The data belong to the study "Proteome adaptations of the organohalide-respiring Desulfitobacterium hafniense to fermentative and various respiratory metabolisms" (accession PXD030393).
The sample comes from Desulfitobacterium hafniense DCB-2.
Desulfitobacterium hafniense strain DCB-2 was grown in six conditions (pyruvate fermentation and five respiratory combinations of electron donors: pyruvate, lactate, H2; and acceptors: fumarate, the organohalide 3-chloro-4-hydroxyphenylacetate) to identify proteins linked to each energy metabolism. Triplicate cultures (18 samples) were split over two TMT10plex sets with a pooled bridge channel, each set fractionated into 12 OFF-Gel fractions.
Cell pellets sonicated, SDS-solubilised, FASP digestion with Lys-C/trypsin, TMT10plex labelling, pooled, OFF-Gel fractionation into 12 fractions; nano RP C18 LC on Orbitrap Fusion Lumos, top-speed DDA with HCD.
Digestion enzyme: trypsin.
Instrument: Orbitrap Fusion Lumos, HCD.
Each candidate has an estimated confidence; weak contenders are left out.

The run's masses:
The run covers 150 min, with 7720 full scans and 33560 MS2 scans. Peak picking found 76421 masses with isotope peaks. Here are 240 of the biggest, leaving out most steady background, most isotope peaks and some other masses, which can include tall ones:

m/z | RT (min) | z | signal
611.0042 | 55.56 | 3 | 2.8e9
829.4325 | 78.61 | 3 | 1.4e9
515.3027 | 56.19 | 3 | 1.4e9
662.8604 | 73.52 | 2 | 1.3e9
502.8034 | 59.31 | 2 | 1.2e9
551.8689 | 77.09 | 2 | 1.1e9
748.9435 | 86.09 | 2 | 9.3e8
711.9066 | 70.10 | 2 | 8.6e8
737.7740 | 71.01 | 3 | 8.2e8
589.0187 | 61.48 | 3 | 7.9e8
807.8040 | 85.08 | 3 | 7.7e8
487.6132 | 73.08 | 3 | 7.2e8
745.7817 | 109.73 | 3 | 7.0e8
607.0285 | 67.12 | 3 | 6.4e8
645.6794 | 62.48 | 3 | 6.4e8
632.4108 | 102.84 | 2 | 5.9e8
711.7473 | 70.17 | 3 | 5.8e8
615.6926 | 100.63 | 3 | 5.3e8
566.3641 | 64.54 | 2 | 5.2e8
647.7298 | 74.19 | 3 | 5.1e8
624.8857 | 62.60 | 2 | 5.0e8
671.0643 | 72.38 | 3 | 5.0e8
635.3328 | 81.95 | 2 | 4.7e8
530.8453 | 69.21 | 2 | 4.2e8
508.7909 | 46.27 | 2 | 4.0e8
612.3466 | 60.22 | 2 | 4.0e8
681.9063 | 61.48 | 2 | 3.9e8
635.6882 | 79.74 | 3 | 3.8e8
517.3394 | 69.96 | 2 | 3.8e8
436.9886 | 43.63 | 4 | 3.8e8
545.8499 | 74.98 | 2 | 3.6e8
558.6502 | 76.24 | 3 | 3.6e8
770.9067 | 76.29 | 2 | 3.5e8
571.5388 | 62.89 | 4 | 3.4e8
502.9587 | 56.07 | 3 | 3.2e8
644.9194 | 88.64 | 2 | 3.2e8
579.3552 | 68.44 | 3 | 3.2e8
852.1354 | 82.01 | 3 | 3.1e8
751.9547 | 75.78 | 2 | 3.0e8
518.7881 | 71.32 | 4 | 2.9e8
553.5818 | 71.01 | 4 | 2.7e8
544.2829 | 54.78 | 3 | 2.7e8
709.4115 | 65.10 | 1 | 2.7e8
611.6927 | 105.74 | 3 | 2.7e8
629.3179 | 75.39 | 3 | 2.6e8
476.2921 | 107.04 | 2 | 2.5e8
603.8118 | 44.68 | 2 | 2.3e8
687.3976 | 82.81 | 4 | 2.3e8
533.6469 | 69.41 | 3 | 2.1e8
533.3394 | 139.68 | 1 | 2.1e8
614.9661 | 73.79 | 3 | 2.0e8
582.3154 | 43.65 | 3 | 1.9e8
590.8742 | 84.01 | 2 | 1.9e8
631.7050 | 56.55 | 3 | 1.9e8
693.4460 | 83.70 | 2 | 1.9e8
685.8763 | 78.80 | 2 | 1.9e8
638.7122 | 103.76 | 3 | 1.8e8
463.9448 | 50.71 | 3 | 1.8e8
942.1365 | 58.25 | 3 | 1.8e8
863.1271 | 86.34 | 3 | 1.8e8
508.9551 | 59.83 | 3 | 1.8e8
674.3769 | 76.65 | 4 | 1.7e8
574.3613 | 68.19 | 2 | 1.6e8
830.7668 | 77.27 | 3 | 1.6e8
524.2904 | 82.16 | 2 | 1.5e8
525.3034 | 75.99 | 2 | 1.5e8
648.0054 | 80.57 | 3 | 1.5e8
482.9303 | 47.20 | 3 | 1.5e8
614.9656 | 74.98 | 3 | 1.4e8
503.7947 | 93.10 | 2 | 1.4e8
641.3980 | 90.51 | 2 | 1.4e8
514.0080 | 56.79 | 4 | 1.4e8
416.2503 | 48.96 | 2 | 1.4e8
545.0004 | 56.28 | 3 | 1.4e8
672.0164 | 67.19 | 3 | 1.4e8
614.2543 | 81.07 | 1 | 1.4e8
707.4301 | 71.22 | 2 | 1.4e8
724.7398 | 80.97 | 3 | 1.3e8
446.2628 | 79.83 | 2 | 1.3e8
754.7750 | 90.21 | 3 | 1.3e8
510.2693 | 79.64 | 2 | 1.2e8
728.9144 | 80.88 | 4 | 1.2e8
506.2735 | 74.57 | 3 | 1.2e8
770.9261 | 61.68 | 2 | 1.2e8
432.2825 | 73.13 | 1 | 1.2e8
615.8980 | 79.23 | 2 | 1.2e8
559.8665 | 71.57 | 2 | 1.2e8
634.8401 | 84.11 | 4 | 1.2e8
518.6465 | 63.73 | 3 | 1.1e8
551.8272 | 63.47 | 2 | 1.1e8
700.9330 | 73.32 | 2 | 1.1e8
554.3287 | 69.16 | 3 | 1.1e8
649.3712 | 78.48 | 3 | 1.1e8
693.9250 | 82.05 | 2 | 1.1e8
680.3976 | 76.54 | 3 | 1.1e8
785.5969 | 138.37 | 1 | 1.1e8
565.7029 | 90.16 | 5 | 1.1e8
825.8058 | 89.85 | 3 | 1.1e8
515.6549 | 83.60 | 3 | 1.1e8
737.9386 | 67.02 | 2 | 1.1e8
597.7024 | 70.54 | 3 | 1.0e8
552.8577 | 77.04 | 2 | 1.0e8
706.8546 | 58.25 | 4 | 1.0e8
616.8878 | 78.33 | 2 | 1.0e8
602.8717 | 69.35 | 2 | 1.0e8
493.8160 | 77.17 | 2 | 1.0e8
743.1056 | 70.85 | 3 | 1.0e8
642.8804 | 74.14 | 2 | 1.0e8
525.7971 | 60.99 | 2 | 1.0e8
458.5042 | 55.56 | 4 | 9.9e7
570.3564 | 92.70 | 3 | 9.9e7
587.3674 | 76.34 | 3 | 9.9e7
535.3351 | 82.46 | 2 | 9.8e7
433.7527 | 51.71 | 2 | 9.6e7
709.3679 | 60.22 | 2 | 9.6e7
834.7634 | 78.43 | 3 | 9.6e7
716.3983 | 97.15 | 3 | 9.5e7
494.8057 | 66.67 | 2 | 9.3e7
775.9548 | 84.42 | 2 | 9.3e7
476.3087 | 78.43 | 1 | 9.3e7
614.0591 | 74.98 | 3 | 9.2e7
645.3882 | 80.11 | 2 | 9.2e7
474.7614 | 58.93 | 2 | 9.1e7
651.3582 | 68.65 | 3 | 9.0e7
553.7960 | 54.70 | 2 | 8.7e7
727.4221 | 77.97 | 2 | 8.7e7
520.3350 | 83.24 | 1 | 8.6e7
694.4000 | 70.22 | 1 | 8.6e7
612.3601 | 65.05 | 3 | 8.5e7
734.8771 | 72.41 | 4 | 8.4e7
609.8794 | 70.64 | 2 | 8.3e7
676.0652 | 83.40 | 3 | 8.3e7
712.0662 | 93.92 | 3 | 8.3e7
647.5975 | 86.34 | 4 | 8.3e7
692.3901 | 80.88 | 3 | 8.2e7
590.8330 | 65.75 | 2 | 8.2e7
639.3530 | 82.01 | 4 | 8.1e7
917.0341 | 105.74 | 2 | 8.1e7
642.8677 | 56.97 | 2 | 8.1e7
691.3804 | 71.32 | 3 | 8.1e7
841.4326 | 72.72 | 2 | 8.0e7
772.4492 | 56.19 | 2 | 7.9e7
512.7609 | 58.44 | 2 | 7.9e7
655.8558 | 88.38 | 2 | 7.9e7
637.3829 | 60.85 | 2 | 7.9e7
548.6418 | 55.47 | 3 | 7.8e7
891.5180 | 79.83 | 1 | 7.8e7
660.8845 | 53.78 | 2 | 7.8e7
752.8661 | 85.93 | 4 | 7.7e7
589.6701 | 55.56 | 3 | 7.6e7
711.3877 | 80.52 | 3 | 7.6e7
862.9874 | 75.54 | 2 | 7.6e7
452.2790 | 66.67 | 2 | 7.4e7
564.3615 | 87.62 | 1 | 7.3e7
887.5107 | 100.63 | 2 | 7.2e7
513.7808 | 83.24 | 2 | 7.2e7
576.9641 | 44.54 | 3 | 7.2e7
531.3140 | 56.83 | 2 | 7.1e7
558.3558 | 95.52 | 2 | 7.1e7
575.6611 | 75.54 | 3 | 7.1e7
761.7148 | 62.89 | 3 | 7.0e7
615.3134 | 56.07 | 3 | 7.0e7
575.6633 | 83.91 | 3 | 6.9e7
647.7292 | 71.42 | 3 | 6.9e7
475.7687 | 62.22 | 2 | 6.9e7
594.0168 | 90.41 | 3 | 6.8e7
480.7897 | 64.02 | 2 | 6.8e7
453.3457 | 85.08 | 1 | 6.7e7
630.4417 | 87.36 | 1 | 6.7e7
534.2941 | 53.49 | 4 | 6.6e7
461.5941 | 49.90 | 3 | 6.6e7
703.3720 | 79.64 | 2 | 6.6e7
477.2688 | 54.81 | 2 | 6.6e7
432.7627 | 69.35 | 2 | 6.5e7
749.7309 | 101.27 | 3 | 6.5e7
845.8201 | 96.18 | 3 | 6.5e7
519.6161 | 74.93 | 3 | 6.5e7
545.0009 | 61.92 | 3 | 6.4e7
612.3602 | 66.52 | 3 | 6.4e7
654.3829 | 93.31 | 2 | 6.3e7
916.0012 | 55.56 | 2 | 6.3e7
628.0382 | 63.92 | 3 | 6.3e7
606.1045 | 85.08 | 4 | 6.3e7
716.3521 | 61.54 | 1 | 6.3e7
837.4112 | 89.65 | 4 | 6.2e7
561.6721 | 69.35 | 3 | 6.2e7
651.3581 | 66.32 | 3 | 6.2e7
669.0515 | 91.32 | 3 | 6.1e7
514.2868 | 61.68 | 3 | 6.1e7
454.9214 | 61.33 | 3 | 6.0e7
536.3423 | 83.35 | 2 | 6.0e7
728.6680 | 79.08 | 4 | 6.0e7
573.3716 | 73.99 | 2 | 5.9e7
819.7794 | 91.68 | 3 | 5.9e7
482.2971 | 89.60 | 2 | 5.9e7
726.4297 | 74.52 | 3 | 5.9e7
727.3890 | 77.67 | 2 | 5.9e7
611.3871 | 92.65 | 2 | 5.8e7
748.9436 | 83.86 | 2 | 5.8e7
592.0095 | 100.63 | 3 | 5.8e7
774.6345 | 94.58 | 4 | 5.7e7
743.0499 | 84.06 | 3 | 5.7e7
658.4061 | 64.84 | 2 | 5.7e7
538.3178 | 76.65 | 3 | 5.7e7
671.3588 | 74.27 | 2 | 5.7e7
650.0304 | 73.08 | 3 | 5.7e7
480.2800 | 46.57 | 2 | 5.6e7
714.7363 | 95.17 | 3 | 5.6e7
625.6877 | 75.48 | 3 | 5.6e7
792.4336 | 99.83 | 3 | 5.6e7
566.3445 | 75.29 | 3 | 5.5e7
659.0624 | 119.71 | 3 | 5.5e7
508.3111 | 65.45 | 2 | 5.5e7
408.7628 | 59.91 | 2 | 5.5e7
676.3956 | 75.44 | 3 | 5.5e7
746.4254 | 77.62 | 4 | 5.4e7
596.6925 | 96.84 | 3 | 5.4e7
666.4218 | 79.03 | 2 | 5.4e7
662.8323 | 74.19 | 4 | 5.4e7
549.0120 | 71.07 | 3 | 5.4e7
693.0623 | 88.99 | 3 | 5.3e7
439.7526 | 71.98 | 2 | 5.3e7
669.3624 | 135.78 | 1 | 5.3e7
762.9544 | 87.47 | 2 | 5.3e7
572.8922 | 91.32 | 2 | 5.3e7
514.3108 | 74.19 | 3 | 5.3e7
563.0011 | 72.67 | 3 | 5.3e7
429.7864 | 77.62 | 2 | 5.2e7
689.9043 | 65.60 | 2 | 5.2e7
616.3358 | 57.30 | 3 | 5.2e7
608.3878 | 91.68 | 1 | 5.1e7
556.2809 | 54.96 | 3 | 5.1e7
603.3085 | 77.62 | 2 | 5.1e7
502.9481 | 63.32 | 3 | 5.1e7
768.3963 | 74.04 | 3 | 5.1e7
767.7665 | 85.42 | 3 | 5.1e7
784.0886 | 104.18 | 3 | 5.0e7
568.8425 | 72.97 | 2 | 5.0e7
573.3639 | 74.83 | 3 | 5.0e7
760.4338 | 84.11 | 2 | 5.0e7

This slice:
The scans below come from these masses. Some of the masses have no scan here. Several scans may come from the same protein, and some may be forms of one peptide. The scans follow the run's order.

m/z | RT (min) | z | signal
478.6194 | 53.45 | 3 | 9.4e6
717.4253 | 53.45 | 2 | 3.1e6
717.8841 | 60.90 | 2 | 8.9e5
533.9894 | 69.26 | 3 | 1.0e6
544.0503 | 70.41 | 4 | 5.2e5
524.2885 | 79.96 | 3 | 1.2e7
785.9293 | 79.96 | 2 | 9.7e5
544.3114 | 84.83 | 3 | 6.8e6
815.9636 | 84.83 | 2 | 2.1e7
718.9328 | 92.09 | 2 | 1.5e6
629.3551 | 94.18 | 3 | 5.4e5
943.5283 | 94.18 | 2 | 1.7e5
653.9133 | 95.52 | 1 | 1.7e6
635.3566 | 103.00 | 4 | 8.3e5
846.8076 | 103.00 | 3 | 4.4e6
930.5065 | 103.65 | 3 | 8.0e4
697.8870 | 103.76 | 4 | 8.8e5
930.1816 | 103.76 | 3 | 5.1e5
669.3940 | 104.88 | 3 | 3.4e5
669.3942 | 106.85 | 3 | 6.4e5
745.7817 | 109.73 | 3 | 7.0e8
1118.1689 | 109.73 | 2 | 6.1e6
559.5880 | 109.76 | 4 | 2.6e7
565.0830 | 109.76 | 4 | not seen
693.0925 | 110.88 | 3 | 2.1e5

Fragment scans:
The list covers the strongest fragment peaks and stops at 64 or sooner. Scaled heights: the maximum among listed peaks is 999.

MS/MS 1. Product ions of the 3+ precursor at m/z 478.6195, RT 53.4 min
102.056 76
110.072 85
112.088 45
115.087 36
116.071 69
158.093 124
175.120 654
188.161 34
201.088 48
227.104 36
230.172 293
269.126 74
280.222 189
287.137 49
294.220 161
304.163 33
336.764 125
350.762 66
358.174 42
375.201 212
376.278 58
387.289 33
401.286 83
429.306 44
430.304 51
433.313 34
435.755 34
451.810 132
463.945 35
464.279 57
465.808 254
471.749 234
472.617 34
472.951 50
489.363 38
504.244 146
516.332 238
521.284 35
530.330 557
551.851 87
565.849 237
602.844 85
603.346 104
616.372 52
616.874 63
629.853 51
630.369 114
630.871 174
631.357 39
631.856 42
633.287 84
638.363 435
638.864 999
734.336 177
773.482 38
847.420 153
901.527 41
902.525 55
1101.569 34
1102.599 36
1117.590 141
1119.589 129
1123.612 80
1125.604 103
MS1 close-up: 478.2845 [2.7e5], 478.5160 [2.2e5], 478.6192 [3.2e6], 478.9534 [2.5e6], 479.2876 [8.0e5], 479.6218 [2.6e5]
Peak annotations: 175.120 y1 +R, 304.163 y2 +E, 375.201 y3 +A, 504.244 y4 +E, 633.287 y5 +E, 734.336 y6 +T, 847.420 y7 +I, 294.220 b1^2 +[TMT6plex]-K[TMT6plex], 350.762 b2^2 +I, 401.286 b3^2 +T, 465.808 b4^2 +E, 530.330 b5^2 +E, 565.849 b6^2 +A, 630.369 b7^2 +E, 158.093 y1-NH3, 287.137 y2-NH3, 358.174 y3-NH3, 472.617 prec-H2O^3, 102.056 Imm-E, 112.088 Imm-R-NH3, 230.172 intact tag, 472.951 prec-H2O^3 M+1, 630.871 b7^2 M+1
ID: [TMT6plex]-K[TMT6plex]ITEEAER (high, 99%)

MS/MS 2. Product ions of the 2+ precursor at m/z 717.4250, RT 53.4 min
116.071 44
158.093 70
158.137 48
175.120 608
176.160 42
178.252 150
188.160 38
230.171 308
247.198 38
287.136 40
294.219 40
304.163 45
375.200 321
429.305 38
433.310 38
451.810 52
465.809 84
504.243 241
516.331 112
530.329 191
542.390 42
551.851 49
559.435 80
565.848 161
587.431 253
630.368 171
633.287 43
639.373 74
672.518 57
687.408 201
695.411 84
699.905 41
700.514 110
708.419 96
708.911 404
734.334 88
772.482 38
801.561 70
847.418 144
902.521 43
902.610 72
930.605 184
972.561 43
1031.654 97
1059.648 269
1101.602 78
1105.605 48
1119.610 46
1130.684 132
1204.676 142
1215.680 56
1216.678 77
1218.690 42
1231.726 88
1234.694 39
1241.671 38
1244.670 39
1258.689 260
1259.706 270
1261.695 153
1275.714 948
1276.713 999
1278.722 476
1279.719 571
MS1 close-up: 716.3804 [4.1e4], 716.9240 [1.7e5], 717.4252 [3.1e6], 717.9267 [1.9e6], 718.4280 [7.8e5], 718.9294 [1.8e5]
The same neutral mass as scan 1, at another charge and at about the same time. The peaks in common include scan 1's b7^2, y1, y2, y3, y4, y5, y6 and y7.
Peak annotations: 175.120 y1 +R, 304.163 y2 +E, 375.200 y3 +A, 504.243 y4 +E, 633.287 y5 +E, 734.334 y6 +T, 847.418 y7 +I, 587.431 b1 +[TMT6plex]-K[TMT6plex], 700.514 b2 +I, 801.561 b3 +T, 930.605 b4 +E, 465.809 b4^2, 1059.648 b5 +E, 530.329 b5^2, 1130.684 b6 +A, 565.848 b6^2, 630.368 b7^2 +E, 158.093 y1-NH3, 287.136 y2-NH3, 559.435 a1, 672.518 a2, 902.610 a4, 1031.654 a5, 708.419 prec-H2O^2, 708.911 prec-NH3^2, 230.171 intact tag
ID: [TMT6plex]-K[TMT6plex]ITEEAER (high, 99%)

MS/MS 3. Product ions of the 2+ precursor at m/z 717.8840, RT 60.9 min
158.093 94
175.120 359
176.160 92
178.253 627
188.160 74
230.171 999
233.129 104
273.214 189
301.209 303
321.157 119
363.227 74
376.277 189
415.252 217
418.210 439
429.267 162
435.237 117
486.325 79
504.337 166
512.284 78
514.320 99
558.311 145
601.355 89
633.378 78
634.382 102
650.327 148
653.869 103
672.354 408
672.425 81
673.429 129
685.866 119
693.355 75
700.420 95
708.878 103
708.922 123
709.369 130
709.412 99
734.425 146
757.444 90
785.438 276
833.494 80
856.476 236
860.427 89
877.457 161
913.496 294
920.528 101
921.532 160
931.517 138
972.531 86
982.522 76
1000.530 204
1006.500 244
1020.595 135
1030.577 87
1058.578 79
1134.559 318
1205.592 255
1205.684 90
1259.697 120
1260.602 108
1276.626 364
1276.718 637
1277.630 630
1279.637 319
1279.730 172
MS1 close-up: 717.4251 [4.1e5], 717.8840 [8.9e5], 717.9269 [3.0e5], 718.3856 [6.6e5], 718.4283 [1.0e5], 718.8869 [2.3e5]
Peak annotations: 175.120 y1 +R, 435.237 y3 +PY, 650.327 y6 +AGS, 877.457 y8 +NL, 1006.500 y9 +E, 1134.559 y10 +Q, 301.209 b1 +[TMT6plex]-A, 429.267 b2 +Q, 558.311 b3 +E, 672.354 b4 +N, 785.438 b5 +L, 856.476 b6 +A, 913.496 b7 +G, 1000.530 b8 +S, 158.093 y1-NH3, 321.157 y2-NH3, 418.210 y3-NH3, 860.427 y8-NH3, 982.522 b8-H2O, 273.214 a1, 757.444 a5, 972.531 a8, 708.878 prec-H2O^2, 709.369 prec-NH3^2, 230.171 intact tag
ID: [TMT6plex]-AQENLAGSPYR (high, 99%)

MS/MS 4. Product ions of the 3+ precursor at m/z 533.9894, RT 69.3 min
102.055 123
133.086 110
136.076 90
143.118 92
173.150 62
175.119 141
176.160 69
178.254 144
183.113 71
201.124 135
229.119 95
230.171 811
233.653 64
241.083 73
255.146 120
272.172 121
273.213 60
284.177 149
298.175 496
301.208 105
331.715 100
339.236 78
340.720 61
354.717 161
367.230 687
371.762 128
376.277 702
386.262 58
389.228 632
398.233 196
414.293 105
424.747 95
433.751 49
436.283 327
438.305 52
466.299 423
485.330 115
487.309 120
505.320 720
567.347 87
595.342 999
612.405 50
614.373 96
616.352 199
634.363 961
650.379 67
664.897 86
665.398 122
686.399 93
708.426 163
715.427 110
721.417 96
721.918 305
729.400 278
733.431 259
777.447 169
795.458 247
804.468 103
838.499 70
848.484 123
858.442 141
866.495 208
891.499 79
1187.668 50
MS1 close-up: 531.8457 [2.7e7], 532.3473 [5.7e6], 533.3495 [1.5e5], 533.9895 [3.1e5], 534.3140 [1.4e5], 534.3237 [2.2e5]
Peak annotations: 175.119 y1 +R, 436.283 y5^2, 650.379 y9^2, 301.208 b1 +[TMT6plex]-A, 414.293 b2 +L, 729.400 b5 +EEG, 273.213 a1, 102.055 Imm-E, 230.171 intact tag
ID: [TMT6plex]-ALEEGPEK[TMT6plex]IR (very low, 35%)
Apparently also in the isolation window: [TMT6plex]-HVEISAVEEK[TMT6plex], 3+, precursor 533.65. Ions: 376.277 y1, 466.299 b2, 505.320 y2, 595.342 b3, 634.363 y3, 708.426 b4, 733.431 y4, 795.458 b5, 804.468 y5, 866.495 b6, 891.499 y6

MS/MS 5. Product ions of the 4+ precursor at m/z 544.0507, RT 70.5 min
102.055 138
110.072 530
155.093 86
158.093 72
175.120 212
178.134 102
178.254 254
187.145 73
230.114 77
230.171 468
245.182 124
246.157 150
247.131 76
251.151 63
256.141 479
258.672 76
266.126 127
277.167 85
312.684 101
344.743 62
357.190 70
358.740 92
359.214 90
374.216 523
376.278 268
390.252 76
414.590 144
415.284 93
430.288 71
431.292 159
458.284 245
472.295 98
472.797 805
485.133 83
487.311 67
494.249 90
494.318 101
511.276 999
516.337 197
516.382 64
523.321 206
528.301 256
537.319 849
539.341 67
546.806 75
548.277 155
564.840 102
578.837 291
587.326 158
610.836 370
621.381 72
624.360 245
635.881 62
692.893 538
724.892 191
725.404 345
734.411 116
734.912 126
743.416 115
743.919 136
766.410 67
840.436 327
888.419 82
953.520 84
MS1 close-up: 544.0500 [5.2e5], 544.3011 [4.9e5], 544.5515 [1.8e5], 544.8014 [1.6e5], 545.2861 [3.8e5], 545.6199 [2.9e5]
Peak annotations: 175.120 y1 +R, 246.157 y2 +A, 374.216 y3 +Q, 511.276 y4 +H, 256.141 y4^2, 624.360 y5 +L, 312.684 y5^2, 725.404 y6 +T, 840.436 y7 +D, 953.520 y8 +I, 359.214 b1 +[TMT6plex]-E, 358.740 b2^2 +K[TMT6plex], 415.284 b3^2 +L, 472.797 b4^2 +D, 537.319 b5^2 +E, 610.836 b6^2 +M[Oxidation], 724.892 b8^2 +ID, 158.093 y1-NH3, 357.190 y3-NH3, 494.249 y4-NH3, 766.410 b9-H2O^2, 251.151 internal-LH, 266.126 internal-HQ, 102.055 Imm-E, 110.072 Imm-H, 230.171 intact tag
ID: [TMT6plex]-EK[TMT6plex]LDEM[Oxidation]IDTLHQAR (high, 99%)

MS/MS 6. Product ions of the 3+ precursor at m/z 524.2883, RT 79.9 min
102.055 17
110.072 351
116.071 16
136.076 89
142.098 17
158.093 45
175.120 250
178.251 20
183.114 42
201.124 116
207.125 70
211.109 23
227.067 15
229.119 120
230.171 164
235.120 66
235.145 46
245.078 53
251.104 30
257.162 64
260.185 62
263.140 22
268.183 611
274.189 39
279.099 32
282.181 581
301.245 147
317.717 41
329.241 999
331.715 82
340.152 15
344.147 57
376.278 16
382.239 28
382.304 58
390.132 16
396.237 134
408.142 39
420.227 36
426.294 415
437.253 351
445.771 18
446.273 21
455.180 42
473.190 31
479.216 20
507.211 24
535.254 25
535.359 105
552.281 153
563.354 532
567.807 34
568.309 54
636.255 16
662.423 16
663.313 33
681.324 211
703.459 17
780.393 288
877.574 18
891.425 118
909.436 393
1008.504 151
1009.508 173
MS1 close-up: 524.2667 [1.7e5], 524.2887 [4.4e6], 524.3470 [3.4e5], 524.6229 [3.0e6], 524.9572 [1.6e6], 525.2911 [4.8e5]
Peak annotations: 175.120 y1 +R, 274.189 y2 +V, 437.253 y3 +Y, 552.281 y4 +D, 681.324 y5 +E, 780.393 y6 +V, 909.436 y7 +E, 1008.504 y8 +V, 329.241 b1 +[TMT6plex]-V, 426.294 b2 +P, 563.354 b3 +H, 282.181 b3^2, 662.423 b4 +V, 331.715 b4^2, 396.237 b5^2 +E, 445.771 b6^2 +V, 567.807 b8^2 +ED, 158.093 y1-NH3, 257.162 y2-NH3, 420.227 y3-NH3, 535.254 y4-NH3, 663.313 y5-H2O, 891.425 y7-H2O, 301.245 a1, 535.359 a3, 201.124 internal-VE-CO, 207.125 internal-PH-CO, 211.109 internal-VE-H2O, 227.067 internal-ED-H2O, 229.119 internal-VE, 235.120 internal-PH, 235.145 internal-YV-CO, 245.078 internal-ED, 251.104 internal-DY-CO, 263.140 internal-YV, 279.099 internal-DY, 344.147 internal-VED, 390.132 internal-EDY-H2O, 408.142 internal-EDY, 473.190 internal-EVED, 507.211 internal-VEDY, 102.055 Imm-E, 110.072 Imm-H, 136.076 Imm-Y, 230.171 intact tag, 1009.508 y8 M+1
ID: [TMT6plex]-VPHVEVEDYVR (high, 99%)

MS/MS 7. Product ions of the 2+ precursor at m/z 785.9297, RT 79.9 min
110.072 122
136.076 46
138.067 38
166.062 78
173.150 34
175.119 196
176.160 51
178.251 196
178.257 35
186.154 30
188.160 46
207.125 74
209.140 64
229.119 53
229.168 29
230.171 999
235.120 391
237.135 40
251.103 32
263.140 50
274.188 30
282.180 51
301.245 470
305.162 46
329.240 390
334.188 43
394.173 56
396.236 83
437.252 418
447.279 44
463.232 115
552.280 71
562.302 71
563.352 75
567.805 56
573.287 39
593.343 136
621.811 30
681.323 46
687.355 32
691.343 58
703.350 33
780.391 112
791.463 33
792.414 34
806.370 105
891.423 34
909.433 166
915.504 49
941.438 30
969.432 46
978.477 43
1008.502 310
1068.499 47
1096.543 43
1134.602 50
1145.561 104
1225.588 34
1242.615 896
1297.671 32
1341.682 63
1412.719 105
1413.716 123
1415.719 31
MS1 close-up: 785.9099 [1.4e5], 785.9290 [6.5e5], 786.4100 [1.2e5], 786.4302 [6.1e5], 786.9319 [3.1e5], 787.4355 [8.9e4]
The same neutral mass as scan 6, in a different charge state and at about the same time. Shared peaks include that scan's y1, y2, y3, y4, y5, y6, y7 and y8.
Peak annotations: 175.119 y1 +R, 274.188 y2 +V, 437.252 y3 +Y, 552.280 y4 +D, 681.323 y5 +E, 780.391 y6 +V, 909.433 y7 +E, 1008.502 y8 +V, 1145.561 y9 +H, 573.287 y9^2, 1242.615 y10 +P, 621.811 y10^2, 329.240 b1 +[TMT6plex]-V, 563.352 b3 +PH, 791.463 b5 +VE, 396.236 b5^2, 1134.602 b8 +VED, 567.805 b8^2, 1297.671 b9 +Y, 891.423 y7-H2O, 1225.588 y10-NH3, 301.245 a1, 207.125 internal-PH-CO, 209.140 internal-HV-CO, 229.119 internal-VE, 235.120 internal-PH, 237.135 internal-HV, 263.140 internal-YV, 334.188 internal-PHV, 463.232 internal-PHVE, 562.302 internal-PHVEV, 691.343 internal-PHVEVE, 110.072 Imm-H, 136.076 Imm-Y, 230.171 intact tag
ID: [TMT6plex]-VPHVEVEDYVR (high, 99%)

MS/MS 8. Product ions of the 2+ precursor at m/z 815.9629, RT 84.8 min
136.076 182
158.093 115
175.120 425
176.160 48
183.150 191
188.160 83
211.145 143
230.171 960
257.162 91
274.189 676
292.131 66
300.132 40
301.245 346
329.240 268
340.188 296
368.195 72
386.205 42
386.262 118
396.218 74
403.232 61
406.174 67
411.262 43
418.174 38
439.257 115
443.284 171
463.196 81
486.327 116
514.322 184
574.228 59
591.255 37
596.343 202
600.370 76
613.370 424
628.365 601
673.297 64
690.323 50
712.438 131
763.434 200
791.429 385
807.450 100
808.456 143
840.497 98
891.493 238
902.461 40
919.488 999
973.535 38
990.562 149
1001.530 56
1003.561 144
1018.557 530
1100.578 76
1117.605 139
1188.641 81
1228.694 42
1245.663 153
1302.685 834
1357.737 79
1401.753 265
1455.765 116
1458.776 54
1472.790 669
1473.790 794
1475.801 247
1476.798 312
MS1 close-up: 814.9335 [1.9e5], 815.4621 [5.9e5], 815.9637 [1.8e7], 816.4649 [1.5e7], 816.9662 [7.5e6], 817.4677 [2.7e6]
Peak annotations: 175.120 y1 +R, 274.189 y2 +V, 403.232 y3 +E, 613.370 y5 +PI, 712.438 y6 +V, 840.497 y7 +Q, 1003.561 y8 +Y, 1117.605 y9 +N, 1188.641 y10 +A, 1245.663 y11 +G, 1302.685 y12 +G, 329.240 b1 +[TMT6plex]-V, 386.262 b2 +G, 443.284 b3 +G, 514.322 b4 +A, 628.365 b5 +N, 791.429 b6 +Y, 919.488 b7 +Q, 1018.557 b8 +V, 1228.694 b10 +PI, 1357.737 b11 +E, 158.093 y1-NH3, 257.162 y2-NH3, 386.205 y3-NH3, 596.343 y5-NH3, 1100.578 y9-NH3, 902.461 b7-NH3, 1001.530 b8-NH3, 301.245 a1, 486.327 a4, 600.370 a5, 763.434 a6, 891.493 a7, 990.562 a8, 807.450 prec-NH3^2, 183.150 internal-PI-CO, 211.145 internal-PI, 292.131 internal-YQ, 300.132 internal-GGAN, 340.188 internal-PIE, 406.174 internal-NYQ, 439.257 internal-VPIE, 136.076 Imm-Y, 230.171 intact tag
ID: [TMT6plex]-VGGANYQVPIEVR (high, 99%)

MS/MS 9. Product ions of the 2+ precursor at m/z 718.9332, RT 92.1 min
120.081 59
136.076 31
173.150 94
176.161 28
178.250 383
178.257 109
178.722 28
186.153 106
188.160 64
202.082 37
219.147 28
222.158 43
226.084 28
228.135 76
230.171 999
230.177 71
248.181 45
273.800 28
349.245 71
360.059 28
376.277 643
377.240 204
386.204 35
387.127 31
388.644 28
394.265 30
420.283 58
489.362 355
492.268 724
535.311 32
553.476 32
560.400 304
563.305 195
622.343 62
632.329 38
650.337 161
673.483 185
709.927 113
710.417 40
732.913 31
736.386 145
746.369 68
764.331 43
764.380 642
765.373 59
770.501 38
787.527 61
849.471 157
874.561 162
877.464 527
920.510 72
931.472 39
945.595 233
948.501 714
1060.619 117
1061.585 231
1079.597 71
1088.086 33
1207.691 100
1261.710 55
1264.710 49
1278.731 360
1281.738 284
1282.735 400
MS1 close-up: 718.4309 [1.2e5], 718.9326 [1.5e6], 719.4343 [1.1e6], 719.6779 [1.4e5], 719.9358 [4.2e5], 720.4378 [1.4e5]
Peak annotations: 376.277 y1 +K[TMT6plex], 489.362 y2 +I, 560.400 y3 +A, 673.483 y4 +L, 787.527 y5 +N, 394.265 y5^2, 874.561 y6 +S, 945.595 y7 +A, 1060.619 y8 +D, 377.240 b1 +[TMT6plex]-F, 492.268 b2 +D, 563.305 b3 +A, 650.337 b4 +S, 764.380 b5 +N, 877.464 b6 +L, 948.501 b7 +A, 1061.585 b8 +I, 770.501 y5-NH3, 632.329 b4-H2O, 746.369 b5-H2O, 931.472 b7-NH3, 349.245 a1, 535.311 a3, 622.343 a4, 736.386 a5, 849.471 a6, 920.510 a7, 709.927 prec-H2O^2, 710.417 prec-NH3^2, 202.082 internal-SN, 228.135 internal-NL, 386.204 internal-ASNL, 120.081 Imm-F, 230.171 intact tag
ID: [TMT6plex]-FDASNLAIK[TMT6plex] (high, 99%)

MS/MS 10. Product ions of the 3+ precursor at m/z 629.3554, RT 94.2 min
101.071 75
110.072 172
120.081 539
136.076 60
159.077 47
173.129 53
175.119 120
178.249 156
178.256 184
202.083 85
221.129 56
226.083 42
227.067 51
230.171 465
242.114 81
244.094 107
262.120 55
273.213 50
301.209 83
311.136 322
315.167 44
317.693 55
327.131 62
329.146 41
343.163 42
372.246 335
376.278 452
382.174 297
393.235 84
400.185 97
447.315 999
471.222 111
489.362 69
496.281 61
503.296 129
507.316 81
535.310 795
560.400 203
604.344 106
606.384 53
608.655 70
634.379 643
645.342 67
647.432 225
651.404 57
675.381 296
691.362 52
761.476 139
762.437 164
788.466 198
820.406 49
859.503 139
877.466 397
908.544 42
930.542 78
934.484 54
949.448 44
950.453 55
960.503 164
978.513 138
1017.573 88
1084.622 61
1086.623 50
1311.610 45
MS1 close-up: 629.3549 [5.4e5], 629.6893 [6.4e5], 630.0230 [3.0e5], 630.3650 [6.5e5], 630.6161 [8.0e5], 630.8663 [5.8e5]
Peak annotations: 376.278 y1 +K[TMT6plex], 447.315 y2 +A, 560.400 y3 +I, 647.432 y4 +S, 761.476 y5 +N, 908.544 y6 +F, 301.209 b1 +[TMT6plex]-A, 372.246 b2 +A, 535.310 b3 +Y, 634.379 b4 +V, 762.437 b5 +Q, 877.466 b6 +D, 978.513 b7 +T, 960.503 b7-H2O, 273.213 a1, 507.316 a3, 606.384 a4, 202.083 internal-NS, 244.094 internal-QD, 262.120 internal-FN, 315.167 internal-NSI, 343.163 internal-VQD, 101.071 Imm-Q, 120.081 Imm-F, 136.076 Imm-Y, 230.171 intact tag
ID: [TMT6plex]-AAYVQDTFNSIAK[TMT6plex] (high, 99%)

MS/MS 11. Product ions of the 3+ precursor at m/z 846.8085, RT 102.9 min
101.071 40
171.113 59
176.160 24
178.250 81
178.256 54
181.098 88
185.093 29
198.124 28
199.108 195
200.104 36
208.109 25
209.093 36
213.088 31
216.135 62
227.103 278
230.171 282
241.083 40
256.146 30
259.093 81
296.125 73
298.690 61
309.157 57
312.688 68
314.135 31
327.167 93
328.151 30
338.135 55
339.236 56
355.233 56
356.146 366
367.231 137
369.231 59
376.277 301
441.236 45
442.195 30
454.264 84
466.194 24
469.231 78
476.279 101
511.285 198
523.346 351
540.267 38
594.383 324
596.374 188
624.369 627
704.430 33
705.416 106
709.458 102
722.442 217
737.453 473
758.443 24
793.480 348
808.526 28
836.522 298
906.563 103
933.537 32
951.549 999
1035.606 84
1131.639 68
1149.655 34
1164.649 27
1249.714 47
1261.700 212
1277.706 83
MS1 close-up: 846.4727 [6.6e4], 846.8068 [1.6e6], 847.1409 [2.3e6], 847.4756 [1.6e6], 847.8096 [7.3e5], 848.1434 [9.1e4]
Peak annotations: 376.277 y1 +K[TMT6plex], 523.346 y2 +F, 594.383 y3 +A, 722.442 y4 +Q, 793.480 y5 +A, 906.563 y6 +I, 1035.606 y7 +E, 1164.649 y8 +E, 1261.700 y9 +P, 367.231 b1 +[TMT6plex]-H, 454.264 b2 +S, 511.285 b3 +G, 256.146 b3^2, 624.369 b4 +L, 312.688 b4^2, 737.453 b5 +I, 369.231 b5^2, 836.522 b6 +V, 951.549 b7 +D, 476.279 b7^2, 1149.655 b9 +PT, 1277.706 b10 +Q, 704.430 y4-H2O, 705.416 y4-NH3, 933.537 b7-H2O, 1131.639 b9-H2O, 339.236 a1, 596.374 a4, 709.458 a5, 808.526 a6, 1249.714 a10, 171.113 internal-GL, 181.098 internal-PT-H2O, 185.093 internal-DP-CO, 199.108 internal-PT, 200.104 internal-AQ, 209.093 internal-PE-H2O, 213.088 internal-DP, 227.103 internal-PE, 241.083 internal-EE-H2O, 259.093 internal-EE, 296.125 internal-DPT-H2O, 309.157 internal-PTQ-H2O, 314.135 internal-DPT, 327.167 internal-PTQ, 338.135 internal-PEE-H2O, 356.146 internal-PEE, 442.195 internal-DPTQ, 469.231 internal-PEEI, 540.267 internal-PEEIA, 101.071 Imm-Q, 230.171 intact tag
ID: [TMT6plex]-HSGLIVDPTQPEEIAQAFK[TMT6plex] (high, 99%)

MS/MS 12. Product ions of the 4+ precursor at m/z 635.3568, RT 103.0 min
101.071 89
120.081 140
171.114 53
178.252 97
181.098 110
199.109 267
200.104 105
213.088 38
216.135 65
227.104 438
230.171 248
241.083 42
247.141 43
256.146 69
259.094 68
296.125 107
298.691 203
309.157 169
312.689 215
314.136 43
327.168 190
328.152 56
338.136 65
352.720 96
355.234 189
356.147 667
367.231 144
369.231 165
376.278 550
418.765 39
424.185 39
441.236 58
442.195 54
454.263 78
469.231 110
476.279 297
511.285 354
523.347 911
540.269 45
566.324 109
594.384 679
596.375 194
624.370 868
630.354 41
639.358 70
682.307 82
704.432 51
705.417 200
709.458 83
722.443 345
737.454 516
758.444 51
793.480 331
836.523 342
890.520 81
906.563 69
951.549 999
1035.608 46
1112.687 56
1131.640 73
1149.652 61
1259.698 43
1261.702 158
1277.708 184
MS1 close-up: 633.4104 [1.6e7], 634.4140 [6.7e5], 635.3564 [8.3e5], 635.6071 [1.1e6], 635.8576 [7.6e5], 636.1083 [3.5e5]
The same neutral mass as scan 11, in a different charge state and at about the same time. Shared peaks include that scan's y1, y2, y3, y4, y5, y6, y7 and y9.
Peak annotations: 376.278 y1 +K[TMT6plex], 523.347 y2 +F, 594.384 y3 +A, 722.443 y4 +Q, 793.480 y5 +A, 906.563 y6 +I, 1035.608 y7 +E, 1261.702 y9 +PE, 367.231 b1 +[TMT6plex]-H, 454.263 b2 +S, 511.285 b3 +G, 256.146 b3^2, 624.370 b4 +L, 312.689 b4^2, 737.454 b5 +I, 369.231 b5^2, 836.523 b6 +V, 418.765 b6^2, 951.549 b7 +D, 476.279 b7^2, 1149.652 b9 +PT, 1277.708 b10 +Q, 639.358 b10^2, 704.432 y4-H2O, 705.417 y4-NH3, 247.141 b3-H2O^2, 1131.640 b9-H2O, 566.324 b9-H2O^2, 1259.698 b10-H2O, 630.354 b10-H2O^2, 596.375 a4, 709.458 a5, 171.114 internal-GL, 181.098 internal-PT-H2O, 199.109 internal-PT, 200.104 internal-AQ, 213.088 internal-DP, 227.104 internal-PE, 241.083 internal-EE-H2O, 259.094 internal-EE, 296.125 internal-DPT-H2O, 309.157 internal-PTQ-H2O, 314.136 internal-DPT, 327.168 internal-PTQ, 338.136 internal-PEE-H2O, 356.147 internal-PEE, 442.195 internal-DPTQ, 469.231 internal-PEEI, 540.269 internal-PEEIA, 682.307 internal-PTQPEE, 101.071 Imm-Q, 120.081 Imm-F, 230.171 intact tag
ID: [TMT6plex]-HSGLIVDPTQPEEIAQAFK[TMT6plex] (high, 99%)

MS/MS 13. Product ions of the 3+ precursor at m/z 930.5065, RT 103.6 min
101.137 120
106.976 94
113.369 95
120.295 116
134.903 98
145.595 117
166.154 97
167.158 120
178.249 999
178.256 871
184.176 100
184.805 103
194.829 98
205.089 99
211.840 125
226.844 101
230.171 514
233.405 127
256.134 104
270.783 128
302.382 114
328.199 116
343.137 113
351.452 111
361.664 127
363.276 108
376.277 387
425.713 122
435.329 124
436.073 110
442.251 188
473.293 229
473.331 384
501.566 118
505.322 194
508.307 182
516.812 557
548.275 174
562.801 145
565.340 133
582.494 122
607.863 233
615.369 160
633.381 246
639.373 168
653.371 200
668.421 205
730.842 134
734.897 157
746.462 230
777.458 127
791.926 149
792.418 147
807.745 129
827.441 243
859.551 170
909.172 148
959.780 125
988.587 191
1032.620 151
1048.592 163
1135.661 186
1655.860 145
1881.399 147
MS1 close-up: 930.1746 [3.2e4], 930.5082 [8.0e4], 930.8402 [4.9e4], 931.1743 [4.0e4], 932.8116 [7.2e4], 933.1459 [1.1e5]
Peak annotations: 376.277 y1 +K[TMT6plex], 505.322 y2 +E, 633.381 y3 +Q, 746.462 y4 +I, 859.551 y5 +L, 988.587 y6 +E, 1135.661 y7 +F, 473.293 b5^2, 1032.620 b6 +S, 516.812 b6^2, 653.371 b8^2 +IC[Carbamidomethyl], 734.897 b9^2 +Y, 791.926 b10^2 +N, 827.441 b11^2 +A, 615.369 y3-H2O, 508.307 b6-NH3^2, 230.171 intact tag
ID: [TMT6plex]-K[TMT6plex]GTAESIC[Carbamidomethyl]YNAFELIQEK[TMT6plex] at M+1 (low, 45%) or [TMT6plex]-K[TMT6plex]GTAESIC[Carbamidomethyl]YN[Deamidated]AFELIQEK[TMT6plex] (low, 45%)
The 1 Da shift has two readings: isotope or deamidation.

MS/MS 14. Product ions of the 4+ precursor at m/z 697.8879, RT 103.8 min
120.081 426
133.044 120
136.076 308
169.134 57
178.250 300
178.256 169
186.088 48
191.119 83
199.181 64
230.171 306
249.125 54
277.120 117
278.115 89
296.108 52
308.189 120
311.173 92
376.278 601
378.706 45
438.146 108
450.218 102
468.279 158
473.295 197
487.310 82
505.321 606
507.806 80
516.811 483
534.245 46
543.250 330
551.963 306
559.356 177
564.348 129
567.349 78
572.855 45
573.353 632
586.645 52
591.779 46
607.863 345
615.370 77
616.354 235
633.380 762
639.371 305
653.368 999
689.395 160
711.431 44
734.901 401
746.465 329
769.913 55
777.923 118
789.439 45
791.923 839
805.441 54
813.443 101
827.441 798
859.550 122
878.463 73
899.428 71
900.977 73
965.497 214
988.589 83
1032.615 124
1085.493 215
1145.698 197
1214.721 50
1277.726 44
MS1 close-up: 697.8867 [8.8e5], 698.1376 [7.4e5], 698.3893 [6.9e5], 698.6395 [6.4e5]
Peak annotations: 376.278 y1 +K[TMT6plex], 505.321 y2 +E, 633.380 y3 +Q, 746.465 y4 +I, 859.550 y5 +L, 988.589 y6 +E, 473.295 b5^2, 1032.615 b6 +S, 516.811 b6^2, 1145.698 b7 +I, 573.353 b7^2, 653.368 b8^2 +C[Carbamidomethyl], 734.901 b9^2 +Y, 791.923 b10^2 +N, 827.441 b11^2 +A, 900.977 b12^2 +F, 965.497 b13^2 +E, 487.310 y2-H2O, 615.370 y3-H2O, 616.354 y3-NH3, 308.189 y3-H2O^2, 507.806 b6-H2O^2, 564.348 b7-H2O^2, 186.088 internal-NA, 249.125 internal-FE-CO, 277.120 internal-FE, 278.115 internal-YN, 438.146 internal-C[Carbamidomethyl]YN, 120.081 Imm-F, 133.044 Imm-C(cam), 136.076 Imm-Y, 230.171 intact tag
ID: [TMT6plex]-K[TMT6plex]GTAESIC[Carbamidomethyl]YNAFELIQEK[TMT6plex] (high, 99%)

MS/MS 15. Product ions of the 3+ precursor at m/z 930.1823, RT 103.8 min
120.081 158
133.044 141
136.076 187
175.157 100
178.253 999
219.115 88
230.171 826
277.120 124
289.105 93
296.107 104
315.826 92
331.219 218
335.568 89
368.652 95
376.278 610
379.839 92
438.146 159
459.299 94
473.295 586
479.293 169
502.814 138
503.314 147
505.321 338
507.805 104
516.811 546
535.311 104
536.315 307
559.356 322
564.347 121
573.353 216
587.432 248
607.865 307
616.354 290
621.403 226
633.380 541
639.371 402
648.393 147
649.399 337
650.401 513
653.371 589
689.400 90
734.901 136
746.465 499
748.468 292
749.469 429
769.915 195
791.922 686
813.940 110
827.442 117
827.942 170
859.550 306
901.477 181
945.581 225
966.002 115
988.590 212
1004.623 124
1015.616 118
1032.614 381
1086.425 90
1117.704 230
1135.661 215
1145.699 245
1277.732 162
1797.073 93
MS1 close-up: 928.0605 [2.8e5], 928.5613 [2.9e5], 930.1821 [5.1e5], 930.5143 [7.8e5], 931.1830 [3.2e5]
The same neutral mass as scan 14, at another charge and at about the same time. Shared peaks include scan 14's b10^2, b11^2, y1, y2, y3, y4, y5 and y6.
Peak annotations: 376.278 y1 +K[TMT6plex], 505.321 y2 +E, 633.380 y3 +Q, 746.465 y4 +I, 859.550 y5 +L, 988.590 y6 +E, 1135.661 y7 +F, 587.432 b1 +[TMT6plex]-K[TMT6plex], 945.581 b5, 473.295 b5^2, 1032.614 b6 +S, 516.811 b6^2, 1145.699 b7 +I, 573.353 b7^2, 653.371 b8^2 +C[Carbamidomethyl], 734.901 b9^2 +Y, 791.922 b10^2 +N, 827.442 b11^2 +A, 616.354 y3-NH3, 507.805 b6-H2O^2, 564.347 b7-H2O^2, 1004.623 a6, 1117.704 a7, 219.115 internal-AF, 277.120 internal-FE, 438.146 internal-C[Carbamidomethyl]YN, 120.081 Imm-F, 133.044 Imm-C(cam), 136.076 Imm-Y, 230.171 intact tag, 827.942 b11^2 M+1
ID: [TMT6plex]-K[TMT6plex]GTAESIC[Carbamidomethyl]YNAFELIQEK[TMT6plex] (high, 99%)

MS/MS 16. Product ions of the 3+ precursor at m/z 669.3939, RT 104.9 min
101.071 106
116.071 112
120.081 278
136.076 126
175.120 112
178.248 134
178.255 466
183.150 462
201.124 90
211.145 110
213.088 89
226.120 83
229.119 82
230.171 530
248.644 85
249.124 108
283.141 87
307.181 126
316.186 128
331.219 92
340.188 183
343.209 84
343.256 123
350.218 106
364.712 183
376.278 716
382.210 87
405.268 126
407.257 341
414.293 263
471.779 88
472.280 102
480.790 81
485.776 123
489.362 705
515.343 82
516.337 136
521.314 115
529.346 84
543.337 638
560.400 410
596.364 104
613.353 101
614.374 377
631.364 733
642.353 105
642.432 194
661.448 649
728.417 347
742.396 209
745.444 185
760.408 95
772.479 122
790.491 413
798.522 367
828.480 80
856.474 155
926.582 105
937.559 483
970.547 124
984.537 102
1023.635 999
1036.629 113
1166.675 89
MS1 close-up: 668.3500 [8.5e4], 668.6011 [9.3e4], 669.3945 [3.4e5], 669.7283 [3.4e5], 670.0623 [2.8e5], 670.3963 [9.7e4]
Peak annotations: 376.278 y1 +K[TMT6plex], 489.362 y2 +L, 560.400 y3 +A, 661.448 y4 +T, 790.491 y5 +E, 937.559 y6 +F, 1036.629 y7 +V, 516.337 b3 +TGK[TMT6plex], 631.364 b4 +D, 316.186 b4^2, 728.417 b5 +P, 364.712 b5^2, 970.547 b7 +IE, 485.776 b7^2, 772.479 y5-H2O, 613.353 b4-H2O, 307.181 b4-H2O^2, 183.150 internal-PI-CO, 201.124 internal-EV-CO, 211.145 internal-PI, 213.088 internal-DP, 229.119 internal-EV, 340.188 internal-PIE, 120.081 Imm-F, 230.171 intact tag
ID: TGK[TMT6plex]DPIEVFETALK[TMT6plex] (high, 99%)

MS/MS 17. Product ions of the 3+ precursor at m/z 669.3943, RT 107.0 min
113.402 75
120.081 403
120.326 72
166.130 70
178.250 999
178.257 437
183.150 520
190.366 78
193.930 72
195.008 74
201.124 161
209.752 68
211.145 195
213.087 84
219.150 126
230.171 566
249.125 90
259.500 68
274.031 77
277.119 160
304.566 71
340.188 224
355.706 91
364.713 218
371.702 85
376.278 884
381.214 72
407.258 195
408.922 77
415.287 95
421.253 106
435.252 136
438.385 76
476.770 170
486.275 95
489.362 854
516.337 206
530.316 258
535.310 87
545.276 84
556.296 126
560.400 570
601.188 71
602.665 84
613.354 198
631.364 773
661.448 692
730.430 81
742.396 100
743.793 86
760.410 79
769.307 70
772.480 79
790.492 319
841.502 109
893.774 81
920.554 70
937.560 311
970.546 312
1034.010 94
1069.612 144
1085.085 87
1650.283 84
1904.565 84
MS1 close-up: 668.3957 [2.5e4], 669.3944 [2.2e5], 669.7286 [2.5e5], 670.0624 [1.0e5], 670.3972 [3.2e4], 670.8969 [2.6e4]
The same precursor as scan 16, but 2 min later. Recurring here: scan 16's b5^2, b7, y1, y2, y3, y4, y5 and y6.
Peak annotations: 376.278 y1 +K[TMT6plex], 489.362 y2 +L, 560.400 y3 +A, 661.448 y4 +T, 790.492 y5 +E, 937.560 y6 +F, 516.337 b3 +TGK[TMT6plex], 631.364 b4 +D, 364.713 b5^2 +P, 841.502 b6 +I, 421.253 b6^2, 970.546 b7 +E, 1069.612 b8 +V, 535.310 b8^2, 772.480 y5-H2O, 613.354 b4-H2O, 355.706 b5-H2O^2, 476.770 b7-H2O^2, 183.150 internal-PI-CO, 211.145 internal-PI, 213.087 internal-DP, 249.125 internal-FE-CO, 277.119 internal-FE, 340.188 internal-PIE, 415.287 internal-GK[TMT6plex], 530.316 internal-GK[TMT6plex]D, 120.081 Imm-F, 230.171 intact tag
ID: TGK[TMT6plex]DPIEVFETALK[TMT6plex] (high, 99%)

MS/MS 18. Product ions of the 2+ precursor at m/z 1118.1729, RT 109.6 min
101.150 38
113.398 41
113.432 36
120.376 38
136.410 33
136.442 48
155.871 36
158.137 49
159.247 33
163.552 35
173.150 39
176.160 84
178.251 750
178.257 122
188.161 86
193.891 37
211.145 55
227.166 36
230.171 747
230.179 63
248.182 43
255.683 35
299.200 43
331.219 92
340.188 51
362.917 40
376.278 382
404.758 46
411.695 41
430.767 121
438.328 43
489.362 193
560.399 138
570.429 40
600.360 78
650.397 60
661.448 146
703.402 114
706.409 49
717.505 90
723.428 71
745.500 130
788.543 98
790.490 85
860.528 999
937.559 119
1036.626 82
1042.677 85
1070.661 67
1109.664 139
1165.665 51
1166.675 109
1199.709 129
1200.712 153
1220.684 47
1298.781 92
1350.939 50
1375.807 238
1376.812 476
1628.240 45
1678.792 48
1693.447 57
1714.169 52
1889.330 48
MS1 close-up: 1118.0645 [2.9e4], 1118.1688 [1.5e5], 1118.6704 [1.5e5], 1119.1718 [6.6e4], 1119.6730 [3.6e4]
Against scan 17, this peptide measures about 229.17 Da heavier. The peaks in common include scan 17's y1, y2, y3, y4, y5 and y6. Moved by the same mass: scan 17's b3 to 745.500, b4 to 860.528, b6 to 1070.661, b7 to 1199.709, b8 to 1298.781.
Peak annotations: 376.278 y1 +K[TMT6plex], 489.362 y2 +L, 560.399 y3 +A, 661.448 y4 +T, 790.490 y5 +E, 937.559 y6 +F, 1036.626 y7 +V, 1165.665 y8 +E, 1375.807 y10 +PI, 331.219 b1 +[TMT6plex]-T, 745.500 b3 +GK[TMT6plex], 860.528 b4 +D, 1070.661 b6 +PI, 1199.709 b7 +E, 600.360 b7^2, 1298.781 b8 +V, 723.428 b9^2 +F, 717.505 a3, 1042.677 a6, 1109.664 prec-NH3^2, 211.145 internal-PI, 340.188 internal-PIE, 230.171 intact tag, 1200.712 b7 M+1
ID: [TMT6plex]-TGK[TMT6plex]DPIEVFETALK[TMT6plex] (high, 99%)

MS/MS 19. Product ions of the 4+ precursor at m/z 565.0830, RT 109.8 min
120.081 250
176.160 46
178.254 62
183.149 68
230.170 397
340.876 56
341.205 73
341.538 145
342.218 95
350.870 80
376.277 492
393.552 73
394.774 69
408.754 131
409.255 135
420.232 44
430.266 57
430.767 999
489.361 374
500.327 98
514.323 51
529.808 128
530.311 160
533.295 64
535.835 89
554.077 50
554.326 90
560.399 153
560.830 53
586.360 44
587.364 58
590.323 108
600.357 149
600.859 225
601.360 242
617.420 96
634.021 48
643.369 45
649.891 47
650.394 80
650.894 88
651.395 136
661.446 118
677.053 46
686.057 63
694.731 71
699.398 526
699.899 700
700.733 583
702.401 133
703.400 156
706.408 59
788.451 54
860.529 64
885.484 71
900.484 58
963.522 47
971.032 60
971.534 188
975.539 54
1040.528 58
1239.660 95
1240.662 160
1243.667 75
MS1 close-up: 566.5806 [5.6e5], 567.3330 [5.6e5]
Compared with scan 18, the neutral mass is about 21.97 Da heavier. Shared peaks include that scan's b4, b7^2, y1, y2, y3 and y4.
Peak annotations: 376.277 y1 +K[TMT6plex], 489.361 y2 +L, 560.399 y3 +A, 661.446 y4 +T, 529.808 y7^2 +VFE[Cation:Na], 699.398 y10^2 +PIE, 860.529 b4, 430.767 b4^2, 535.835 b6^2 +PI, 600.357 b7^2 +E, 649.891 b8^2 +V, 560.830 prec-NH3^4, 120.081 Imm-F, 230.170 intact tag, 530.311 y7^2 M+1, 699.899 y10^2 M+1
ID: [TMT6plex]-TGK[TMT6plex]DPIEVFETALK[TMT6plex] and a sodium ion in place of a proton (+21.982 Da), position not fixed by the fragments (fairly high, 90%)

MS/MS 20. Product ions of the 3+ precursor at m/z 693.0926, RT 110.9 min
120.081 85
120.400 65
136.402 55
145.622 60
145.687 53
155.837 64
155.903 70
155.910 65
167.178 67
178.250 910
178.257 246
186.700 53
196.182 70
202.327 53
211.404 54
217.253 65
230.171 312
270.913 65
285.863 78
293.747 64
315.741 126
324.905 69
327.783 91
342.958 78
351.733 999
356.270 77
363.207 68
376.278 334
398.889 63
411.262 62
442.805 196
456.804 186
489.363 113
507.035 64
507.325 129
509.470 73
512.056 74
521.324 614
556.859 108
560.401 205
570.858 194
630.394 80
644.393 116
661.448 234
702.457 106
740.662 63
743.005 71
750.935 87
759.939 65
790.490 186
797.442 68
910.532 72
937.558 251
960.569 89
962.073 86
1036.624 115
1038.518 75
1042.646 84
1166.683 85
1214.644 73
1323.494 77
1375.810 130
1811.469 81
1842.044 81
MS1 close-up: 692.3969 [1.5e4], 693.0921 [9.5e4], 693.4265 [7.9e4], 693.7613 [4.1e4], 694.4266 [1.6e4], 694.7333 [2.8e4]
Compared with scan 17, this peptide measures about 71.09 Da heavier. The peaks in common include that scan's y1, y2, y3, y4, y5 and y6. Shifted by that mass, divided by the ion's charge: that scan's b4 to 702.457 (b2 here), b6^2 to 456.804 (b4^2 here), b8^2 to 570.858 (b6^2 here).
Peak annotations: 376.278 y1 +K[TMT6plex], 489.363 y2 +L, 560.401 y3 +A, 661.448 y4 +T, 790.490 y5 +E, 937.558 y6 +F, 1036.624 y7 +V, 1375.810 y10 +PIE, 702.457 b2 +[TMT6plex]-K[TMT6plex]D, 351.733 b2^2, 456.804 b4^2 +PI, 521.324 b5^2 +E, 570.858 b6^2 +V, 644.393 b7^2 +F, 120.081 Imm-F, 230.171 intact tag
ID: [TMT6plex]-K[TMT6plex]DPIEVFETALK[TMT6plex] (high, 99%)

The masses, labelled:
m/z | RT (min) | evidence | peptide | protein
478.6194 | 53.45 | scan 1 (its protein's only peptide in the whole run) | [TMT6plex]-K[TMT6plex]ITEEAER | Ribonuclease, Rne/Rng family (B8FUS4) (rests on one peptide)
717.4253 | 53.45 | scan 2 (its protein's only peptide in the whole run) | [TMT6plex]-K[TMT6plex]ITEEAER | Ribonuclease, Rne/Rng family (B8FUS4) (rests on one peptide)
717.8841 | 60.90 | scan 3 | [TMT6plex]-AQENLAGSPYR | menG
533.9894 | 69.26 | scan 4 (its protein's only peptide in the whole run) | [TMT6plex]-ALEEGPEK[TMT6plex]IR (only a guess) | Phospholipase C/D domain-containing protein (B8FRP1), if the peptide is right (rests on one peptide)
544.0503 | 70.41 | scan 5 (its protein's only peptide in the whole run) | [TMT6plex]-EK[TMT6plex]LDEM[Oxidation]IDTLHQAR | Transposase (B8FTV1) (rests on one peptide)
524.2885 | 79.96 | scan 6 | [TMT6plex]-VPHVEVEDYVR | Glycosyl transferase group 1 (B8FWJ9)
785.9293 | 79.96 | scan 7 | [TMT6plex]-VPHVEVEDYVR | Glycosyl transferase group 1 (B8FWJ9)
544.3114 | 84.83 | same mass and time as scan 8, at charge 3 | [TMT6plex]-VGGANYQVPIEVR | rpsG
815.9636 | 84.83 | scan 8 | [TMT6plex]-VGGANYQVPIEVR | rpsG
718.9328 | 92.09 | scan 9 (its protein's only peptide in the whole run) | [TMT6plex]-FDASNLAIK[TMT6plex] | Uncharacterized protein (B8FYH0) (rests on one peptide)
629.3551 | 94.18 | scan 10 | [TMT6plex]-AAYVQDTFNSIAK[TMT6plex] | menG
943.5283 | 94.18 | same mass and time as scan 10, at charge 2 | [TMT6plex]-AAYVQDTFNSIAK[TMT6plex] | menG
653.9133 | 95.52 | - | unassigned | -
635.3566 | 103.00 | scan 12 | [TMT6plex]-HSGLIVDPTQPEEIAQAFK[TMT6plex] | Glycosyl transferase group 1 (B8FWJ9)
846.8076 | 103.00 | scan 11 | [TMT6plex]-HSGLIVDPTQPEEIAQAFK[TMT6plex] | Glycosyl transferase group 1 (B8FWJ9)
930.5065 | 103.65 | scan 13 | [TMT6plex]-K[TMT6plex]GTAESIC[Carbamidomethyl]YNAFELIQEK[TMT6plex] at M+1 (uncertain) | rpsG
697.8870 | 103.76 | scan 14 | [TMT6plex]-K[TMT6plex]GTAESIC[Carbamidomethyl]YNAFELIQEK[TMT6plex] | rpsG
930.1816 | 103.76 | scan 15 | [TMT6plex]-K[TMT6plex]GTAESIC[Carbamidomethyl]YNAFELIQEK[TMT6plex] | rpsG
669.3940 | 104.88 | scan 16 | TGK[TMT6plex]DPIEVFETALK[TMT6plex] | rpsG
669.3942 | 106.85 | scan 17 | TGK[TMT6plex]DPIEVFETALK[TMT6plex] | rpsG
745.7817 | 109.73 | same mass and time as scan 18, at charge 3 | [TMT6plex]-TGK[TMT6plex]DPIEVFETALK[TMT6plex] | rpsG
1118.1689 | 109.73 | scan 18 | [TMT6plex]-TGK[TMT6plex]DPIEVFETALK[TMT6plex] | rpsG
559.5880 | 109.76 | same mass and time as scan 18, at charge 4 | [TMT6plex]-TGK[TMT6plex]DPIEVFETALK[TMT6plex] | rpsG
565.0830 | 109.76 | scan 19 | [TMT6plex]-TGK[TMT6plex]DPIEVFETALK[TMT6plex] plus a sodium ion in place of a proton (+21.982 Da), site not determined | rpsG
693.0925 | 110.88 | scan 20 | [TMT6plex]-K[TMT6plex]DPIEVFETALK[TMT6plex] | rpsG

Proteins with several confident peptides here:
- Scans 3 and 10: 2 peptides of Demethylmenaquinone methyltransferase (menG, Q24W96). These scans cover residues 23-35 and 105-115 of its 253 residues.
- Scans 6, 7, 11 and 12: 2 peptides of Glycosyl transferase group 1 (Dhaf_4496, B8FWJ9). These scans cover residues 253-263 and 312-330 of its 374 residues.
- Scans 8, 13, 14, 15, 16, 17, 18, 19 and 20: 4 peptides of Small ribosomal subunit protein uS7 (rpsG, B8G1W2). These scans cover residues 36-67 and 80-92 of its 156 residues.